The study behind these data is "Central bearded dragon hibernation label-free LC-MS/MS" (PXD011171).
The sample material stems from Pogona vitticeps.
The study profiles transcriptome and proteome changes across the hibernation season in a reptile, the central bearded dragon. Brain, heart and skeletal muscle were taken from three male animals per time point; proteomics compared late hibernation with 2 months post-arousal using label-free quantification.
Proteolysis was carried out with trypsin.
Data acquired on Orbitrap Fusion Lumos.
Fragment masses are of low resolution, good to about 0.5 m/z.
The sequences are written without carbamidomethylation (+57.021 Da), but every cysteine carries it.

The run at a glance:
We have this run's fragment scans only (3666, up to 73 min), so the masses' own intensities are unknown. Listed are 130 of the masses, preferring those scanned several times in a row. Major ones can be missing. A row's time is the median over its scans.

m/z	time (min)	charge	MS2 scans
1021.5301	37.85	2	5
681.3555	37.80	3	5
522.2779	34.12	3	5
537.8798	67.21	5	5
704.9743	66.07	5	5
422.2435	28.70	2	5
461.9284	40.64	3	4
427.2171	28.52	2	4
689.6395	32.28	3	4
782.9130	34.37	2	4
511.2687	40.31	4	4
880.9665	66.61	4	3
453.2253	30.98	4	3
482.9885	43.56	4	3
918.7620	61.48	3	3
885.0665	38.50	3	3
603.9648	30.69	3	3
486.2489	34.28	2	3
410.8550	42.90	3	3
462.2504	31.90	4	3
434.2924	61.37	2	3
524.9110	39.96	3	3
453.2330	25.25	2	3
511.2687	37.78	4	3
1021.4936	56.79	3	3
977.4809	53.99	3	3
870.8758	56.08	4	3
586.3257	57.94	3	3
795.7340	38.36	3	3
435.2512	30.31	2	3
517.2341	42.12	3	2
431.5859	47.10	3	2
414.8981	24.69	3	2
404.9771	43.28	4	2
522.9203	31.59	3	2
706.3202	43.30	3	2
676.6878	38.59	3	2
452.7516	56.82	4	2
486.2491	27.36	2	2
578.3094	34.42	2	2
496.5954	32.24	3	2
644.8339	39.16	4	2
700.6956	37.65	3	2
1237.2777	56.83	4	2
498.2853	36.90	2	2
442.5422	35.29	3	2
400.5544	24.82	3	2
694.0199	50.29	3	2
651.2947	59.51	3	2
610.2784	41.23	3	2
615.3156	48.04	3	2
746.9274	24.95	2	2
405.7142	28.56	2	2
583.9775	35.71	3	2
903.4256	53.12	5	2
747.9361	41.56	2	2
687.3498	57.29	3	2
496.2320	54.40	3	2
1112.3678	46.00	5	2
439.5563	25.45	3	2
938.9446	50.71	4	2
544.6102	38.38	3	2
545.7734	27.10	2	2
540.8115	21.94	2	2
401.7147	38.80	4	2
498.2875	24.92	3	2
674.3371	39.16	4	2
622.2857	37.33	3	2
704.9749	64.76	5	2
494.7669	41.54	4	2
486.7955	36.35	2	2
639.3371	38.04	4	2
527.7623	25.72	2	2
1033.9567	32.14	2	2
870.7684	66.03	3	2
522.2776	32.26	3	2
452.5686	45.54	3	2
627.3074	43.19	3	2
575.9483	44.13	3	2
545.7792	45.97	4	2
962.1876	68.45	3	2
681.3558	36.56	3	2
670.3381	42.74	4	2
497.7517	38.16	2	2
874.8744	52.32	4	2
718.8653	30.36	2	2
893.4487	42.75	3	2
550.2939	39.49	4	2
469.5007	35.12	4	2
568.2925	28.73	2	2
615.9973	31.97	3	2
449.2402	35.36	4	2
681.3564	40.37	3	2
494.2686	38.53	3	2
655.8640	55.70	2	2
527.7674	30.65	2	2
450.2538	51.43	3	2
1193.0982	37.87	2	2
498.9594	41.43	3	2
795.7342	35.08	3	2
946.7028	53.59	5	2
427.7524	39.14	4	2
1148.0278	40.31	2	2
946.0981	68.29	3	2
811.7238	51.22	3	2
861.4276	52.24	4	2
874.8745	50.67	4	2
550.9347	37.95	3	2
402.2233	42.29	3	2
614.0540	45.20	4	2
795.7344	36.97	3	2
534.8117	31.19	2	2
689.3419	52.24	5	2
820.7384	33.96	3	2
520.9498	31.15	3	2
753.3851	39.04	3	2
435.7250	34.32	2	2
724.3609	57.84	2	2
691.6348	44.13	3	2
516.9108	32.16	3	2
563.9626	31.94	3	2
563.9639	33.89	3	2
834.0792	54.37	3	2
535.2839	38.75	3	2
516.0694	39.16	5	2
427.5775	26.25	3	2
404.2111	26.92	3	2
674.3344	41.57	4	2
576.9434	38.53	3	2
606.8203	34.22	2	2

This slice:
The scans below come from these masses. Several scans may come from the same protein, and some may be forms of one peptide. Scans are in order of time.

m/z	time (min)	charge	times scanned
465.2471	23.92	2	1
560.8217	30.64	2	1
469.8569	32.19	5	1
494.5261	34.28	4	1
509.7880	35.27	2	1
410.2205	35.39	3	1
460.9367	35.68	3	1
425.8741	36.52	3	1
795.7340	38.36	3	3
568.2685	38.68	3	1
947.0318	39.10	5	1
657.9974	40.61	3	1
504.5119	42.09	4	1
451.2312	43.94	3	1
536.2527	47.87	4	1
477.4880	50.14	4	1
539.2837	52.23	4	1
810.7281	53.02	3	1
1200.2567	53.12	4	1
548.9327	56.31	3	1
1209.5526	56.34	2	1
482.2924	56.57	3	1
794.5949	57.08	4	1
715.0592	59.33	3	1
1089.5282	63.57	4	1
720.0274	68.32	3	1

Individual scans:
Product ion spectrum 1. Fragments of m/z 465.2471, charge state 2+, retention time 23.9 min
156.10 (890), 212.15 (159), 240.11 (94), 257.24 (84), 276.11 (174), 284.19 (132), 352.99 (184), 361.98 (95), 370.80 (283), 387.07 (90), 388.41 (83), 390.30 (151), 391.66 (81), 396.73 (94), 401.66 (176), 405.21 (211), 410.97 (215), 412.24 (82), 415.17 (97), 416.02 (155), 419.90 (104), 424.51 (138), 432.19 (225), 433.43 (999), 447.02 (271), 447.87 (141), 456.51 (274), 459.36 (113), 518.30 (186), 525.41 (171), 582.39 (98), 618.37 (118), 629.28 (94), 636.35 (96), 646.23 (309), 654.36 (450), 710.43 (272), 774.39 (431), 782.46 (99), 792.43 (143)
Ion assignments:
m/z 156.10: y1
m/z 284.19: y2
m/z 412.24: y3
m/z 525.41: y4
m/z 654.36: y5
m/z 782.46: y6
m/z 276.11: b2
m/z 405.21: b3
m/z 518.30: b4
m/z 646.23: b5
m/z 774.39: b6
m/z 636.35: y5-H2O
m/z 629.28: b5-NH3
m/z 618.37: a5
m/z 456.51: precursor-H2O++
First choice: M(ox)KELQKH
ID confidence: high, 99%
Runners-up: none
From: Aconitate hydratase, mitochondrial (ACO2, A0A6J0T4R1)

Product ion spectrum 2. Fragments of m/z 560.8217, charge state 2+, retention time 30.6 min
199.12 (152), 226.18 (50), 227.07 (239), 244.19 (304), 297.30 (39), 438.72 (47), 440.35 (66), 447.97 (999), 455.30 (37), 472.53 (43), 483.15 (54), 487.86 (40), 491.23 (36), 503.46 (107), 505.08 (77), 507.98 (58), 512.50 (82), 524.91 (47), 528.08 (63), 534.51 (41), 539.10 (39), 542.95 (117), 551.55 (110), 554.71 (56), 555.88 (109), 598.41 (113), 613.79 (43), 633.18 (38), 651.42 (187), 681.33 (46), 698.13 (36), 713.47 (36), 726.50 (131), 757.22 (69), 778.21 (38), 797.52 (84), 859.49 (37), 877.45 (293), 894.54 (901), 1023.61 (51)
Ion assignments:
m/z 244.19: y2
m/z 440.35: y4
m/z 598.41: y6
m/z 726.50: y7
m/z 797.52: y8
m/z 894.54: y9
m/z 447.97: y9++
m/z 1023.61: y10
m/z 512.50: y10++
m/z 227.07: b2
m/z 681.33: b7
m/z 877.45: b9
m/z 226.18: y2-H2O
m/z 503.46: y10-H2O++
m/z 859.49: b9-H2O
m/z 199.12: a2
m/z 551.55: precursor-H2O++
First choice: PEPAKSAPVPK
ID confidence: high, 99%
Runners-up: none
From: Histone H2B (LOC110088288, A0A6J0V1X5)

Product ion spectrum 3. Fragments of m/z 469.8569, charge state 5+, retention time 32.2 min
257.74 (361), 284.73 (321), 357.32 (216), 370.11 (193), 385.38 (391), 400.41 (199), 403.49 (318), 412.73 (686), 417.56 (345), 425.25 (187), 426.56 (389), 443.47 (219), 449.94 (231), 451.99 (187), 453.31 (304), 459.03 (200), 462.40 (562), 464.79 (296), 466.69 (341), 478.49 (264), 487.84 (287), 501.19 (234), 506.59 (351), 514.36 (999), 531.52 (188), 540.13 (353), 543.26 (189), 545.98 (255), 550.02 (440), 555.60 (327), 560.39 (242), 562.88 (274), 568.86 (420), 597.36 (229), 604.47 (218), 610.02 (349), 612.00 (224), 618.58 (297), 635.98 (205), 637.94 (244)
Ion assignments:
m/z 514.36: y4
m/z 443.47: y8++
m/z 555.60: y10++
m/z 618.58: b10++
m/z 412.73: b10+++
m/z 568.86: b15+++
First choice: RIGRRPDQQQPQGEGKPIER
ID confidence: fairly high, 85%
Runners-up: something else [very low, 15%]
From: SERPINE1 mRNA-binding protein 1 isoform X1 (SERBP1, A0A6J0TVA7)

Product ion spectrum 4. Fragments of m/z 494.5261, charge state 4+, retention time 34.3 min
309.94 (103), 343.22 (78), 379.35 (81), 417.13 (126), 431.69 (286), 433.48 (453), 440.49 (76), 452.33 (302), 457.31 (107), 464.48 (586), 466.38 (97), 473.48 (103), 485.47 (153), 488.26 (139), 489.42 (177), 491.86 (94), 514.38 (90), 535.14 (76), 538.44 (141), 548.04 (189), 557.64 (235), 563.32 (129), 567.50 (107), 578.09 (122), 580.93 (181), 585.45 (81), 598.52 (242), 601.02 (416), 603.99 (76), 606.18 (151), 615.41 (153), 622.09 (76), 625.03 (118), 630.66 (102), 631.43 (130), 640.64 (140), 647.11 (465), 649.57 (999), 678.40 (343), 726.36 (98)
Ion assignments:
m/z 464.48: y9++
m/z 557.64: y11++
m/z 601.02: y12++
m/z 649.57: y13++
m/z 433.48: y13+++
m/z 452.33: b4
m/z 678.40: b6
m/z 431.69: b8++
m/z 630.66: b13++
First choice: RPPTPEPSSVPGGRKASVR
ID confidence: fairly high, 90%
Runners-up: none
From: Apical junction component 1 homolog (AJM1, A0ABM5F5M3)

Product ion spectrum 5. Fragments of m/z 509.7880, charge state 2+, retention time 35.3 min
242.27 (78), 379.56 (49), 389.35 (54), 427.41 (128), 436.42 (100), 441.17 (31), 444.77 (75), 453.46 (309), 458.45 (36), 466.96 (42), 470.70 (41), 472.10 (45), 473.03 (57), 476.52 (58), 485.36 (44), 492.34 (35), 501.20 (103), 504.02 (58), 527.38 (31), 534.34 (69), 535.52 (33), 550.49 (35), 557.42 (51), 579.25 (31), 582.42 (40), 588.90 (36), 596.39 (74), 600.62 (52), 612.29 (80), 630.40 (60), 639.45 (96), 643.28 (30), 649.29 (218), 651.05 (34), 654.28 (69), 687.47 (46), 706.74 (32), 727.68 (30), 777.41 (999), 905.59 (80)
Ion assignments:
m/z 534.34: y4
m/z 649.29: y5
m/z 777.41: y6
m/z 389.35: y6++
m/z 905.59: y7
m/z 453.46: y7++
m/z 242.27: b2
m/z 485.36: b4
m/z 427.41: b7++
m/z 535.52: y4 isotope
First choice: LKKDRPDF
ID confidence: high, 98%
Runners-up: none
From: Cytochrome c oxidase subunit NDUFA4-like (LOC110082606, A0A6J0UCI9)

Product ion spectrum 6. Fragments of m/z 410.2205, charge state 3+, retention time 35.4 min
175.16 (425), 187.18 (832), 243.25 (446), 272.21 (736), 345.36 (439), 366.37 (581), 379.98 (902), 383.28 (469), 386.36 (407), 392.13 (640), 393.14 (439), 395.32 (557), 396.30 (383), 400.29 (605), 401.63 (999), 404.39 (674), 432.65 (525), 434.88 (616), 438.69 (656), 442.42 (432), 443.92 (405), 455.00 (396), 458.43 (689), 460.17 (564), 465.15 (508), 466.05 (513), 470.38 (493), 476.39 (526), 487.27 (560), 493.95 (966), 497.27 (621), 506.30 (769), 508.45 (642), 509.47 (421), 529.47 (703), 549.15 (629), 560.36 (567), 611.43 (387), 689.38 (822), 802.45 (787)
Ion assignments:
m/z 175.16: y1
m/z 272.21: y2
m/z 400.29: y3
m/z 560.36: y4
m/z 689.38: y5
m/z 345.36: y5++
m/z 802.45: y6
m/z 401.63: y6++
m/z 458.43: y7++
m/z 493.95: y8++
m/z 404.39: precursor-H2O+++
First choice: GGQAIIECKPR
ID confidence: high, 99%
Runners-up: none
From: Contactin-1 (CNTN1, A0ABM5GG22)

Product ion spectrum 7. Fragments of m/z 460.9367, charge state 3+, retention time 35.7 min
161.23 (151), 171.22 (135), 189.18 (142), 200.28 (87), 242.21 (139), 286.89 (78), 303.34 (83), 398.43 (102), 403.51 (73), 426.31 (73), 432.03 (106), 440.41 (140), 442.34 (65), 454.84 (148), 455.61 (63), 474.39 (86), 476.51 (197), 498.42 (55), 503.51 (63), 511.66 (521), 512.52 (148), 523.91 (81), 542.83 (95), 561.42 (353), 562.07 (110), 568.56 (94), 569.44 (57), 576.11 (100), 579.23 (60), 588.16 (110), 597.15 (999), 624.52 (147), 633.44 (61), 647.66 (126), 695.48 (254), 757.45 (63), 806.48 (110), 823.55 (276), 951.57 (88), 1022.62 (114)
Ion assignments:
m/z 303.34: y3
m/z 440.41: y4
m/z 624.52: y6
m/z 695.48: y7
m/z 823.55: y8
m/z 951.57: y9
m/z 476.51: y9++
m/z 1022.62: y10
m/z 561.42: y11++
m/z 597.15: y12++
m/z 398.43: y12+++
m/z 647.66: y13++
m/z 432.03: y13+++
m/z 189.18: b2
m/z 757.45: b8
m/z 568.56: b12++
m/z 806.48: y8-NH3
m/z 403.51: y8-H2O++
m/z 171.22: b2-H2O
m/z 242.21: b3-H2O
m/z 161.23: a2
m/z 511.66: y10++ or y5
First choice: STAVAKQALAHGVK
ID confidence: high, 99%
Runners-up: none
From: Aconitate hydratase, mitochondrial (ACO2, A0A6J0T4R1)

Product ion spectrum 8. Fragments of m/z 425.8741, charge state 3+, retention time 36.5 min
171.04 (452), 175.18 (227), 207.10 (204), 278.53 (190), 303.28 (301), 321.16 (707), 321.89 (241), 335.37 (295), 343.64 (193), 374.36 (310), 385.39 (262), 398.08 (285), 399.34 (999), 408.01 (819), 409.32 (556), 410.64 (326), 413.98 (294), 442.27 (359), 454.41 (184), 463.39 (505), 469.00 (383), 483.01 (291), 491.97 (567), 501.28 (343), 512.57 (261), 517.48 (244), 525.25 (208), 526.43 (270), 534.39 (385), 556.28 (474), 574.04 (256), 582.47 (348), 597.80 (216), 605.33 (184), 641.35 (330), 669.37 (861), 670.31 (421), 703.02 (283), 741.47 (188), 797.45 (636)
Ion assignments:
m/z 207.10: y2
m/z 409.32: b3
m/z 556.28: b4
m/z 278.53: b4++
m/z 669.37: b5
m/z 335.37: b5++
m/z 797.45: b6
m/z 399.34: b6++
m/z 463.39: b7++
m/z 491.97: b8++
m/z 454.41: b7-H2O++
m/z 526.43: b9-H2O++
m/z 670.31: b5 isotope
First choice: HRDFIQQGSST
ID confidence: high, 99%
Runners-up: none
From: Phosphopantothenate--cysteine ligase isoform X1 (PPCS, A0A6J0SSV6)

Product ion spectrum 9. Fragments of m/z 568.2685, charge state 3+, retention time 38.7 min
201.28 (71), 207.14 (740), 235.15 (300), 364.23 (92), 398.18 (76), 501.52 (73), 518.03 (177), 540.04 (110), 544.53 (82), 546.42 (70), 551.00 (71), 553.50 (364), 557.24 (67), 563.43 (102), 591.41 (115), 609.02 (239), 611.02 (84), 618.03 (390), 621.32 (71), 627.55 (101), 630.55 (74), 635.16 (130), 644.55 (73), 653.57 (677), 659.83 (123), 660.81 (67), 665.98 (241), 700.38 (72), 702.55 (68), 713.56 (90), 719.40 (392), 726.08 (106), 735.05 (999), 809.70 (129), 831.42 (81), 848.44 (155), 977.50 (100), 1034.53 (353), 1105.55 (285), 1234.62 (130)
Ion assignments:
m/z 591.41: y6
m/z 848.44: y8
m/z 977.50: y9
m/z 1034.53: y10
m/z 518.03: y10++
m/z 1105.55: y11
m/z 553.50: y11++
m/z 1234.62: y12
m/z 618.03: y12++
m/z 653.57: y13++
m/z 735.05: y14++
m/z 235.15: b2
m/z 398.18: b3
m/z 201.28: y2-NH3
m/z 831.42: y8-NH3
m/z 544.53: y11-H2O++
m/z 609.02: y12-H2O++
m/z 644.55: y13-H2O++
m/z 726.08: y14-H2O++
m/z 207.14: a2
First choice: SFYAEAGEQESTKGAK
ID confidence: high, 99%
Runners-up: none
From: Bcl-2-associated transcription factor 1 isoform X1 (BCLAF1, A0A6J0SJ55)

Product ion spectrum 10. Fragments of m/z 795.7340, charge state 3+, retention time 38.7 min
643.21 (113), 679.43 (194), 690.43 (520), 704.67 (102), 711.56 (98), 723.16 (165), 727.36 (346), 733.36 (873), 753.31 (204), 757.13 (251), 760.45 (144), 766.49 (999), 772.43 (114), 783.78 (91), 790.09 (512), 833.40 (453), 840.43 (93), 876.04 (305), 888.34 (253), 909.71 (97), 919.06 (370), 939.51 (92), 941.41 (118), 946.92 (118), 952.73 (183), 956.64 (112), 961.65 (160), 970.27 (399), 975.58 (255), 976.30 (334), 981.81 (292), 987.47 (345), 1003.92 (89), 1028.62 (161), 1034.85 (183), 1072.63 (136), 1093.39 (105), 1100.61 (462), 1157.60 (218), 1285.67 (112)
Ion assignments: none made
First choice: no reliable match

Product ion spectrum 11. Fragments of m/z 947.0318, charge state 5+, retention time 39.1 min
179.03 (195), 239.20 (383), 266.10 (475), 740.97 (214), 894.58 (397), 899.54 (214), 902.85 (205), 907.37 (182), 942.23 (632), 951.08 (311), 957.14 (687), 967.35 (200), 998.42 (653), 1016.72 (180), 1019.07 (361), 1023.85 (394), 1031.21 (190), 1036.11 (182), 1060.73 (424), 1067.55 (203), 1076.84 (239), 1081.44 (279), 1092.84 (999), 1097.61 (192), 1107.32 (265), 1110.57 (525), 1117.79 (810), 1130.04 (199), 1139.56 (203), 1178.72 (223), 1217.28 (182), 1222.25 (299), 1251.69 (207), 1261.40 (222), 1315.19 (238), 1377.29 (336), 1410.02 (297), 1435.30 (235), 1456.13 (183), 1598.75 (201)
Ion assignments: none made
First choice: no reliable match

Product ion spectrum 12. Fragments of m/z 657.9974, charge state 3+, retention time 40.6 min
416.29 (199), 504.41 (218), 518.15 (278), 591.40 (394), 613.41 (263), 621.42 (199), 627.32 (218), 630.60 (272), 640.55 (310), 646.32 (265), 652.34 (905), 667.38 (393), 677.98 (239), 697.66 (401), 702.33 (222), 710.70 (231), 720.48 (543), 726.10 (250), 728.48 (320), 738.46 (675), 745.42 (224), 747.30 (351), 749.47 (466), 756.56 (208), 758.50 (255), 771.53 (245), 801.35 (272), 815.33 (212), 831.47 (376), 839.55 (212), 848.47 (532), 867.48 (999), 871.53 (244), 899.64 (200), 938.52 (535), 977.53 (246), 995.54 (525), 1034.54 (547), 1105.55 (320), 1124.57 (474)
Against scan 9, the neutral mass is about 269.19 Da heavier. The peaks in common include scan 9's y6, y8, y9, y10, y10++ and y11. Shifted by that mass: that scan's b3 to 667.38 (b5 here).
Ion assignments:
m/z 591.40: y6
m/z 720.48: y7
m/z 848.47: y8
m/z 977.53: y9
m/z 1034.54: y10
m/z 518.15: y10++
m/z 1105.55: y11
m/z 667.38: b5
m/z 738.46: b6
m/z 867.48: b7
m/z 938.52: b8
m/z 995.54: b9
m/z 1124.57: b10
m/z 702.33: y7-H2O
m/z 504.41: y5 or b4
m/z 726.10: b13-H2O++ or y14-H2O++
m/z 652.34: precursor-H2O+++
First choice: IRSFYAEAGEQESTKGAK
ID confidence: high, 99%
Runners-up: none
From: Bcl-2-associated transcription factor 1 isoform X1 (BCLAF1, A0A6J0SJ55)

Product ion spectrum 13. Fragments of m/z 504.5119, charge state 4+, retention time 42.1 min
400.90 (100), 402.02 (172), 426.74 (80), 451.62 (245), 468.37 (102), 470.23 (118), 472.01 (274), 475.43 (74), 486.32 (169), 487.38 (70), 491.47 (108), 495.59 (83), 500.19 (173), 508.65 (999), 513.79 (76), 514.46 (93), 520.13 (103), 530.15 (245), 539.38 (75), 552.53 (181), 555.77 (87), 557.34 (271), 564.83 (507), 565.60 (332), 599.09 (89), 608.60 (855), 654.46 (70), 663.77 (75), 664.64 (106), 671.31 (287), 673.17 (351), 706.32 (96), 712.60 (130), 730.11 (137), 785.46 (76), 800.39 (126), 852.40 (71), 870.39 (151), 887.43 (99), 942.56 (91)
Ion assignments:
m/z 508.65: y8++
m/z 564.83: y9++
m/z 608.60: y10++
m/z 673.17: y11++
m/z 730.11: y12++
m/z 486.32: b4
m/z 557.34: b5
m/z 671.31: b6
m/z 800.39: b7
m/z 400.90: b7++
m/z 887.43: b8
m/z 785.46: y6-NH3
m/z 539.38: b5-H2O
m/z 654.46: b6-NH3
m/z 487.38: b4 isotope
First choice: EREAANESLNVTLQRER
ID confidence: high, 99%
Runners-up: none
From: MICOS complex subunit MIC25 isoform X1 (CHCHD6, A0ABM5FJR5)

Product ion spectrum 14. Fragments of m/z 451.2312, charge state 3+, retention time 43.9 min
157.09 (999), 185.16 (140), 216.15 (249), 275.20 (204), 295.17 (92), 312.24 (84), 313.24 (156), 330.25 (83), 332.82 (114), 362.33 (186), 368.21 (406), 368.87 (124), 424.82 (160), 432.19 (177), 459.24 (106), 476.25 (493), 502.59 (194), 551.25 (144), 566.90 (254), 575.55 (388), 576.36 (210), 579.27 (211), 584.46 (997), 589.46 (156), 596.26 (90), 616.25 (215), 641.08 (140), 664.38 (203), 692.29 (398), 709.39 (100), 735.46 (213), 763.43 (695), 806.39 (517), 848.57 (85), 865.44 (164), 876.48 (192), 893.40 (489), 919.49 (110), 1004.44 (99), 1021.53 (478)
Ion assignments:
m/z 275.20: y2
m/z 362.33: y3
m/z 476.25: y4
m/z 589.46: y5
m/z 295.17: y5++
m/z 368.87: y6++
m/z 584.46: y9++
m/z 641.08: y10++
m/z 185.16: b2
m/z 616.25: b5
m/z 763.43: b6
m/z 876.48: b7
m/z 459.24: y4-NH3
m/z 157.09: a2
First choice: AICRDFLNSKQ
ID confidence: high, 99%
Runners-up: none
From: Cochlin (COCH, A0A6J0T9C0)

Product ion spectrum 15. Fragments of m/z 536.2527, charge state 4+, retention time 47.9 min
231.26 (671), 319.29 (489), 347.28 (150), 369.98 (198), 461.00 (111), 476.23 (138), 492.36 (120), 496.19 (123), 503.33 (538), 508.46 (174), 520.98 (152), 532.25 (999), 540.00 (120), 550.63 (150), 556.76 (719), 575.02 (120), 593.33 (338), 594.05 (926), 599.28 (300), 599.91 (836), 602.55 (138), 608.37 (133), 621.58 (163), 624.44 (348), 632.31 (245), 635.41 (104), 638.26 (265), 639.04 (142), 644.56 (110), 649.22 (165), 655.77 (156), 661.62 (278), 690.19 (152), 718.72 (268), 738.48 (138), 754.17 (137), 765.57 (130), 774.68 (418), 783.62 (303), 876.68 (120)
Ion assignments:
m/z 231.26: y2
m/z 738.48: y6
m/z 369.98: y6++
m/z 540.00: y9++
m/z 621.58: y10++
m/z 690.19: y11++
m/z 754.17: y13++
m/z 503.33: y13+++
m/z 661.62: y16+++
m/z 476.23: b3
m/z 638.26: b15+++
m/z 319.29: a2
m/z 347.28: b2 or b5++
First choice: CWECGAHYKLVHEKIPD
ID confidence: high, 99%
Runners-up: none
From: Cytochrome c oxidase subunit 5B, mitochondrial (COX5B, A0ABM5G0W0)

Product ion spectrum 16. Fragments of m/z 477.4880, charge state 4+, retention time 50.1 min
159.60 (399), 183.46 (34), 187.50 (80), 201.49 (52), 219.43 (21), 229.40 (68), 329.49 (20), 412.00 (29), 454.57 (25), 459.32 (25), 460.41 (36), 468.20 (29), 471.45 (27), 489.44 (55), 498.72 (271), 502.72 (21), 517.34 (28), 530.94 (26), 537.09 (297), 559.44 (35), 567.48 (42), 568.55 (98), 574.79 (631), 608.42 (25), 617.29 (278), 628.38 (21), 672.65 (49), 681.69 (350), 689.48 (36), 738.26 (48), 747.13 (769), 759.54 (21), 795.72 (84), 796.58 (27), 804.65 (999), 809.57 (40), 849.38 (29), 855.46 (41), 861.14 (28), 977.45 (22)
Ion assignments:
m/z 329.49: y3
m/z 689.48: y6
m/z 849.38: y7
m/z 567.48: y9++
m/z 617.29: y10++
m/z 681.69: y11++
m/z 747.13: y12++
m/z 498.72: y12+++
m/z 804.65: y13++
m/z 861.14: y14++
m/z 471.45: y4-H2O
m/z 795.72: y13-H2O++
m/z 568.55: y14-H2O+++
First choice: SVLDMEVRKCISCGPR
ID confidence: high, 99%
Runners-up: none
From: Oxytocin-neurophysin 1 (OXT, A0A6J0VFB6)

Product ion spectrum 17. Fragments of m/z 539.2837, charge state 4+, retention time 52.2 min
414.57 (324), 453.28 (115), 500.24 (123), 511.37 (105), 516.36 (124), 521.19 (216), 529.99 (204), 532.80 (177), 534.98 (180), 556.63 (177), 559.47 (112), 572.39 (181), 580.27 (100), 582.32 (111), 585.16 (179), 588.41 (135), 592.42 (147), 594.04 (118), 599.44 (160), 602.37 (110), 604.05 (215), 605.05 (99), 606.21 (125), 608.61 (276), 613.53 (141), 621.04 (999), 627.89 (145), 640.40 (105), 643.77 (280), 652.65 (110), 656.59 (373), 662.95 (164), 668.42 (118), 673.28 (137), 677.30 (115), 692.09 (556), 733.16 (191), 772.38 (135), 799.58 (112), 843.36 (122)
Ion assignments:
m/z 572.39: y9++
m/z 621.04: y10++
m/z 414.57: y10+++
m/z 656.59: y11++
m/z 692.09: y12++
m/z 673.28: b6
m/z 772.38: b7
m/z 843.36: b8
m/z 534.98: precursor-H2O++++
First choice: AMEPEDVAAPAVWRQSLRK
ID confidence: fairly high, 90%
Runners-up: none
From: Protein phosphatase 1 regulatory subunit (PPP1R12C, A0ABM5EI55)

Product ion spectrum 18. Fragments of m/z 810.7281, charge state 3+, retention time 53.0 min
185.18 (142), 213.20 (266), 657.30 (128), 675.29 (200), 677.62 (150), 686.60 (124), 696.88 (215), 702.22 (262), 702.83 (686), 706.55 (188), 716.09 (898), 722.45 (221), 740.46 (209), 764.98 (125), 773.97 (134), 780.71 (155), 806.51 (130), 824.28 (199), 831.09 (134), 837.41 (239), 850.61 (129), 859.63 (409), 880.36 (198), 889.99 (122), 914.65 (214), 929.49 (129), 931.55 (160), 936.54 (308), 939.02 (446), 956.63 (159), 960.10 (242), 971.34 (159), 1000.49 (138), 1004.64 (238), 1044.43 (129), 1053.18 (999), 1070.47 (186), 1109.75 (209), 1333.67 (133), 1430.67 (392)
Ion assignments:
m/z 722.45: y7
m/z 837.41: y8
m/z 936.54: y9
m/z 1333.67: y13
m/z 1430.67: y14
m/z 716.09: y14++
m/z 780.71: y15++
m/z 824.28: y16++
m/z 939.02: y18++
m/z 1004.64: y19++
m/z 1053.18: y20++
m/z 1109.75: y21++
m/z 213.20: b2
m/z 1000.49: b9
m/z 185.18: a2
First choice: LVLPMDDSEPPSNVVDNARHGPA
ID confidence: high, 99%
Runners-up: none
From: Sodium/hydrogen exchanger (SLC9A6, A0ABM5EWS4)

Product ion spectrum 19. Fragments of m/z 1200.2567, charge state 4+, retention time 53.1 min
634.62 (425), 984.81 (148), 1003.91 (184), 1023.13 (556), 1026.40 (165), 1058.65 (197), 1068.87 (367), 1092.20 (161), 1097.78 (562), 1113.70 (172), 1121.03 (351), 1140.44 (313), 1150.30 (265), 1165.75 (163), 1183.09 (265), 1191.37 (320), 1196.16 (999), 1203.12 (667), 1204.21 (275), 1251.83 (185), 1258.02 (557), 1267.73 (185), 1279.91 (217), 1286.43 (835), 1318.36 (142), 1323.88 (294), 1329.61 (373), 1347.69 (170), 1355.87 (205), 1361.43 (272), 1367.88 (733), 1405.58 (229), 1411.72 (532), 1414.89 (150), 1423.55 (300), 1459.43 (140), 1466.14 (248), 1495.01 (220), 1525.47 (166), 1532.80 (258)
Ion assignments: none made
First choice: no reliable match

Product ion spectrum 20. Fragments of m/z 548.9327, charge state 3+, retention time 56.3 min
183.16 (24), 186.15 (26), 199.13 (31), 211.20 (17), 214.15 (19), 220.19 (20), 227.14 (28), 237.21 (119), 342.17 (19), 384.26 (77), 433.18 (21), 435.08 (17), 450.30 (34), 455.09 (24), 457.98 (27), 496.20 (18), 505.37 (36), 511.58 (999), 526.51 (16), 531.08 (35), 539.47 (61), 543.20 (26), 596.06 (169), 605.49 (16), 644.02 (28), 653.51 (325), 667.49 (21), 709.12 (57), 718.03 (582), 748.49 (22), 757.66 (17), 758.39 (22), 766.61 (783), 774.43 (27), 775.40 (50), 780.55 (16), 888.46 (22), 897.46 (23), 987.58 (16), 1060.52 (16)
Ion assignments:
m/z 384.26: y5++
m/z 457.98: y6++
m/z 539.47: y7++
m/z 596.06: y8++
m/z 653.51: y9++
m/z 718.03: y10++
m/z 766.61: y11++
m/z 511.58: y11+++
m/z 455.09: b4
m/z 897.46: y6-NH3
m/z 183.16: a2
m/z 543.20: precursor-H2O+++
First choice: LPEDLYFERCFR
ID confidence: high, 99%
Runners-up: none
From: Cytochrome b-c1 complex subunit 7 (UQCRB, A0ABM5GC73)

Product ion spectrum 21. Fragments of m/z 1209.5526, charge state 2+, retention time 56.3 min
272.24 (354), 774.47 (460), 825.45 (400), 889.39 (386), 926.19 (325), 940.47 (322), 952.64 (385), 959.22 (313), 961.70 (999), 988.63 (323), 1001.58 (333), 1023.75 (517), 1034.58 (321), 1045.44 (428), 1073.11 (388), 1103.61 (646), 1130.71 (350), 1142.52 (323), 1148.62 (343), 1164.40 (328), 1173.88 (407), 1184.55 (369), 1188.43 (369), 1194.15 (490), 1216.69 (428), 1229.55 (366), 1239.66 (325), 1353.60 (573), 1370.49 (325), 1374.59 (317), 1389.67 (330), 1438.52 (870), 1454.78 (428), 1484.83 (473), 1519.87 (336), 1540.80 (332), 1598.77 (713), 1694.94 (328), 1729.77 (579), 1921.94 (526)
Ion assignments:
m/z 825.45: y7
m/z 940.47: y8
m/z 1103.61: y9
m/z 1216.69: y10
m/z 1353.60: y11
m/z 1454.78: y12
m/z 1598.77: y14
m/z 1729.77: y15
m/z 1023.75: y19++
m/z 1073.11: y20++
m/z 1184.55: b13-H2O
First choice: TATVGGAMMGSTHIYDMTTVMSR
ID confidence: fairly high, 90%
Runners-up: none
From: Splicing factor 3B subunit 2 isoform X1 (SF3B2, A0ABM5F3N9)

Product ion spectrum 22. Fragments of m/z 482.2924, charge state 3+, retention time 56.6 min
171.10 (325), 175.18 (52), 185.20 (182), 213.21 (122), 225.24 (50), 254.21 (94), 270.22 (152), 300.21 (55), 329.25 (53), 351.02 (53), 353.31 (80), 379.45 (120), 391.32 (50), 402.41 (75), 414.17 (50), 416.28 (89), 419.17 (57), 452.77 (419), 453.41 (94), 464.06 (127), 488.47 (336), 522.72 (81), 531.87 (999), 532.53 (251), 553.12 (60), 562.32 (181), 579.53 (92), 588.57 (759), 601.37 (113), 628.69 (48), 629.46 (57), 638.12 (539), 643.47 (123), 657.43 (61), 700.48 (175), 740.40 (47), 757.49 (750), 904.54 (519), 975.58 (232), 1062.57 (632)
Ion assignments:
m/z 175.18: y1
m/z 416.28: y3
m/z 643.47: y5
m/z 700.48: y6
m/z 351.02: y6++
m/z 757.49: y7
m/z 379.45: y7++
m/z 904.54: y8
m/z 452.77: y8++
m/z 975.58: y9
m/z 488.47: y9++
m/z 1062.57: y10
m/z 531.87: y10++
m/z 588.57: y11++
m/z 638.12: y12++
m/z 171.10: b2
m/z 270.22: b3
m/z 740.40: y7-NH3
m/z 522.72: y10-H2O++
m/z 579.53: b12++ or y11-H2O++
First choice: AVVLSAFGGLNKLR
ID confidence: high, 99%
Runners-up: none
From: Synaptic vesicle membrane protein VAT-1 homolog-like (VAT1L, A0ABM5ETR9)

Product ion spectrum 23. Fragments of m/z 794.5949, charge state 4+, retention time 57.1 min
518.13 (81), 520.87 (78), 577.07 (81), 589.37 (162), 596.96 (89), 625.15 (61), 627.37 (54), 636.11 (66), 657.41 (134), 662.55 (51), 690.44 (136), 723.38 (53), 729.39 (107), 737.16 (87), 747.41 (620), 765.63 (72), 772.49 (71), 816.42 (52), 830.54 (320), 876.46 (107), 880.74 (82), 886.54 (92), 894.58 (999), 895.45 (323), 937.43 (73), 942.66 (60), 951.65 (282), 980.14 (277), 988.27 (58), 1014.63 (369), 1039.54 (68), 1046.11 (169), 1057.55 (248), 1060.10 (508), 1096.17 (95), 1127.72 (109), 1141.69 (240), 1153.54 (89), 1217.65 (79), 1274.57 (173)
Ion assignments:
m/z 589.37: y5
m/z 690.44: y6
m/z 747.41: y7
m/z 894.58: y8
m/z 1057.55: y9
m/z 1217.65: y10
m/z 1274.57: y11
m/z 625.15: b5
m/z 772.49: b6
m/z 520.87: b9++
m/z 1153.54: b10
m/z 657.41: b11++
m/z 830.54: b14++
m/z 596.96: b15+++
m/z 951.65: b16++
m/z 980.14: b17++
m/z 1060.10: b18++
m/z 1141.69: b19++
m/z 729.39: y7-H2O
m/z 876.46: y8-H2O
m/z 1039.54: y9-H2O
m/z 895.45: y8 isotope
First choice: NRGHCFGPNICCGEELGCYFGTAETLR
ID confidence: high, 99%
Runners-up: none
From: Oxytocin-neurophysin 1 (OXT, A0A6J0VFB6)

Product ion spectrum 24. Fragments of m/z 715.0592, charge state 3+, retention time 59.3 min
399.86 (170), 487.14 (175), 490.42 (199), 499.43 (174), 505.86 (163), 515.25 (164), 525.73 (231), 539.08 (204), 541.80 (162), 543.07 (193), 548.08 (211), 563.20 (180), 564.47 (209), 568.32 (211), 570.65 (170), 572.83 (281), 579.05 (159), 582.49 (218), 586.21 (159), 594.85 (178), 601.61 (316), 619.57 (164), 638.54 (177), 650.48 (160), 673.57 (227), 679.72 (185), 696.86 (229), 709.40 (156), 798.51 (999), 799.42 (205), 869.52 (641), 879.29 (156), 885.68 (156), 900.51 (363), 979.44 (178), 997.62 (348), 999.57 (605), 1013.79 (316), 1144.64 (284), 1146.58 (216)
Ion assignments:
m/z 798.51: y7
m/z 399.86: y7++
m/z 869.52: y8
m/z 997.62: y9
m/z 499.43: y9++
m/z 1144.64: y10
m/z 572.83: y10++
m/z 900.51: b9
m/z 999.57: b10
m/z 1146.58: b11
m/z 673.57: b13++
m/z 1013.79: b19++
m/z 709.40: precursor-H2O+++
m/z 799.42: y7 isotope
First choice: AKFSPNPSAVFQAPSRILNV
ID confidence: fairly high, 90%
Runners-up: none
From: MAP6 domain-containing protein 1 (MAP6D1, A0ABM5G2G6)

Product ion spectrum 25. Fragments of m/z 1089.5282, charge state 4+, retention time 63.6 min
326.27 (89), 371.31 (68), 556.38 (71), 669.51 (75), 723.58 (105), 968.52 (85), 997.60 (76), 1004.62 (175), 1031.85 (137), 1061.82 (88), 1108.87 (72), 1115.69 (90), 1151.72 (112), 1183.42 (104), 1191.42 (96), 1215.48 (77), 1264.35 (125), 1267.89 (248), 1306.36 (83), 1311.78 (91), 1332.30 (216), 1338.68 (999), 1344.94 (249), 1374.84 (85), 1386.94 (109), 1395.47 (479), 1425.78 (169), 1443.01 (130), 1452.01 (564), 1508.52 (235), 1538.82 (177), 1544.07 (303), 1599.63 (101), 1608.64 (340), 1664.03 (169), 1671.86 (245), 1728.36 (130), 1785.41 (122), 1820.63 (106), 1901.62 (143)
Ion assignments:
m/z 723.58: y5
m/z 1151.72: y9
m/z 1311.78: y10
m/z 1425.78: y11
m/z 1538.82: y12
m/z 1004.62: y16++
m/z 1061.82: y17++
m/z 1183.42: y19++
m/z 1344.94: y21++
m/z 1395.47: y22++
m/z 1452.01: y23++
m/z 968.52: y23+++
m/z 1508.52: y24++
m/z 1544.07: y25++
m/z 1608.64: y26++
m/z 1115.69: y27+++
m/z 1901.62: y31++
m/z 1443.01: y23-H2O++
m/z 1599.63: y26-H2O++
m/z 326.27: b3-H2O
m/z 1108.87: b19-H2O++
First choice: NTQPICANLQEAILTCYNENKNQVLNCSELVKEYQR
ID confidence: high, 99%
Runners-up: none
From: MICOS complex subunit MIC25 isoform X1 (CHCHD6, A0ABM5FJR5)

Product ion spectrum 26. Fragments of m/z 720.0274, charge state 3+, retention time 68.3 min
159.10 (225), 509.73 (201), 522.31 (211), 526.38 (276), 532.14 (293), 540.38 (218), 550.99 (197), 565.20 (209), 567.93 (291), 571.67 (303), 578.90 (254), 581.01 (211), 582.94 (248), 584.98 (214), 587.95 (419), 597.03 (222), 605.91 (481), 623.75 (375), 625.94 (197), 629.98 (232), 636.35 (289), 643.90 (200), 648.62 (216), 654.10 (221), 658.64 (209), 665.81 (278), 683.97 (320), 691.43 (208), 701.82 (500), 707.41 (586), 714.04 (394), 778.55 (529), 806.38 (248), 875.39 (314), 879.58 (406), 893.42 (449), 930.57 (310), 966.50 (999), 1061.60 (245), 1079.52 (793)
Ion assignments:
m/z 522.31: y4
m/z 636.35: y5
m/z 707.41: y6
m/z 778.55: y7
m/z 879.58: y8
m/z 966.50: y9
m/z 806.38: b9
m/z 893.42: b10
m/z 597.03: b12++
m/z 875.39: b10-H2O
m/z 587.95: b12-H2O++
m/z 540.38: b11++ or y10++
m/z 1079.52: b11 or y10
m/z 714.04: precursor-H2O+++
m/z 159.10: imm. W
First choice: VGSHPEGAASWLSTAANFLSR
ID confidence: fairly high, 90%
Runners-up: none
From: Armadillo repeat-containing protein 1 (ARMC1, A0A6J0V3P3)

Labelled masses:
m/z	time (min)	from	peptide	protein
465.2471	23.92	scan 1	M(ox)KELQKH	ACO2
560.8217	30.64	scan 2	PEPAKSAPVPK	Histone H2B (A0A6J0V1X5)
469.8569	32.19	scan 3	RIGRRPDQQQPQGEGKPIER	SERBP1
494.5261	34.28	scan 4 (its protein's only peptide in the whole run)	RPPTPEPSSVPGGRKASVR	AJM1 (rests on one peptide)
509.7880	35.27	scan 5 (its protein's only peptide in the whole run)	LKKDRPDF	Cytochrome c oxidase subunit NDUFA4-like (A0A6J0UCI9) (rests on one peptide)
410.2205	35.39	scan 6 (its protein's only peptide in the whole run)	GGQAIIECKPR	CNTN1 (rests on one peptide)
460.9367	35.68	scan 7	STAVAKQALAHGVK	ACO2
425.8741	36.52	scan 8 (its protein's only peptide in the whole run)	HRDFIQQGSST	PPCS (rests on one peptide)
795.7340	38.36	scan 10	unknown	-
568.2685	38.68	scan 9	SFYAEAGEQESTKGAK	BCLAF1
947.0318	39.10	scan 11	unknown	-
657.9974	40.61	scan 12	IRSFYAEAGEQESTKGAK	BCLAF1
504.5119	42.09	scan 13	EREAANESLNVTLQRER	CHCHD6
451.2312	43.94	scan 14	AICRDFLNSKQ	COCH
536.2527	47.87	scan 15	CWECGAHYKLVHEKIPD	COX5B
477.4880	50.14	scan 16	SVLDMEVRKCISCGPR	OXT
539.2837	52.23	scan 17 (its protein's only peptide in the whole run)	AMEPEDVAAPAVWRQSLRK	PPP1R12C (rests on one peptide)
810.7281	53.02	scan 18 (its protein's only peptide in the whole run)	LVLPMDDSEPPSNVVDNARHGPA	SLC9A6 (rests on one peptide)
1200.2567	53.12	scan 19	unknown	-
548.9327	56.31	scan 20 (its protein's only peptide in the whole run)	LPEDLYFERCFR	UQCRB (rests on one peptide)
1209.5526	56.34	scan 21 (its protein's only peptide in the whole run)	TATVGGAMMGSTHIYDMTTVMSR	SF3B2 (rests on one peptide)
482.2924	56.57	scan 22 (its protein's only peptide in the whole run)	AVVLSAFGGLNKLR	VAT1L (rests on one peptide)
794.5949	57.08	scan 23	NRGHCFGPNICCGEELGCYFGTAETLR	OXT
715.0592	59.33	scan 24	AKFSPNPSAVFQAPSRILNV	MAP6D1
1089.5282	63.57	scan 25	NTQPICANLQEAILTCYNENKNQVLNCSELVKEYQR	CHCHD6
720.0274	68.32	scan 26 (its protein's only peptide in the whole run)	VGSHPEGAASWLSTAANFLSR	ARMC1 (rests on one peptide)

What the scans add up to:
- Scans 1 and 7: 2 peptides of Aconitate hydratase, mitochondrial (ACO2, A0A6J0T4R1). These scans cover residues 398-411 and 777-783 of its 783 residues.
- Scans 9 and 12: 2 peptides of Bcl-2-associated transcription factor 1 isoform X1 (BCLAF1, A0A6J0SJ55). These scans cover residues 316-333 of its 917 residues.
- Scans 13 and 25: 2 peptides of MICOS complex subunit MIC25 isoform X1 (CHCHD6, A0ABM5FJR5). These scans cover residues 158-174 and 249-284 of its 332 residues.
- Scans 16 and 23: 2 peptides of Oxytocin-neurophysin 1 (OXT, A0A6J0VFB6). These scans cover residues 32-74 of its 120 residues.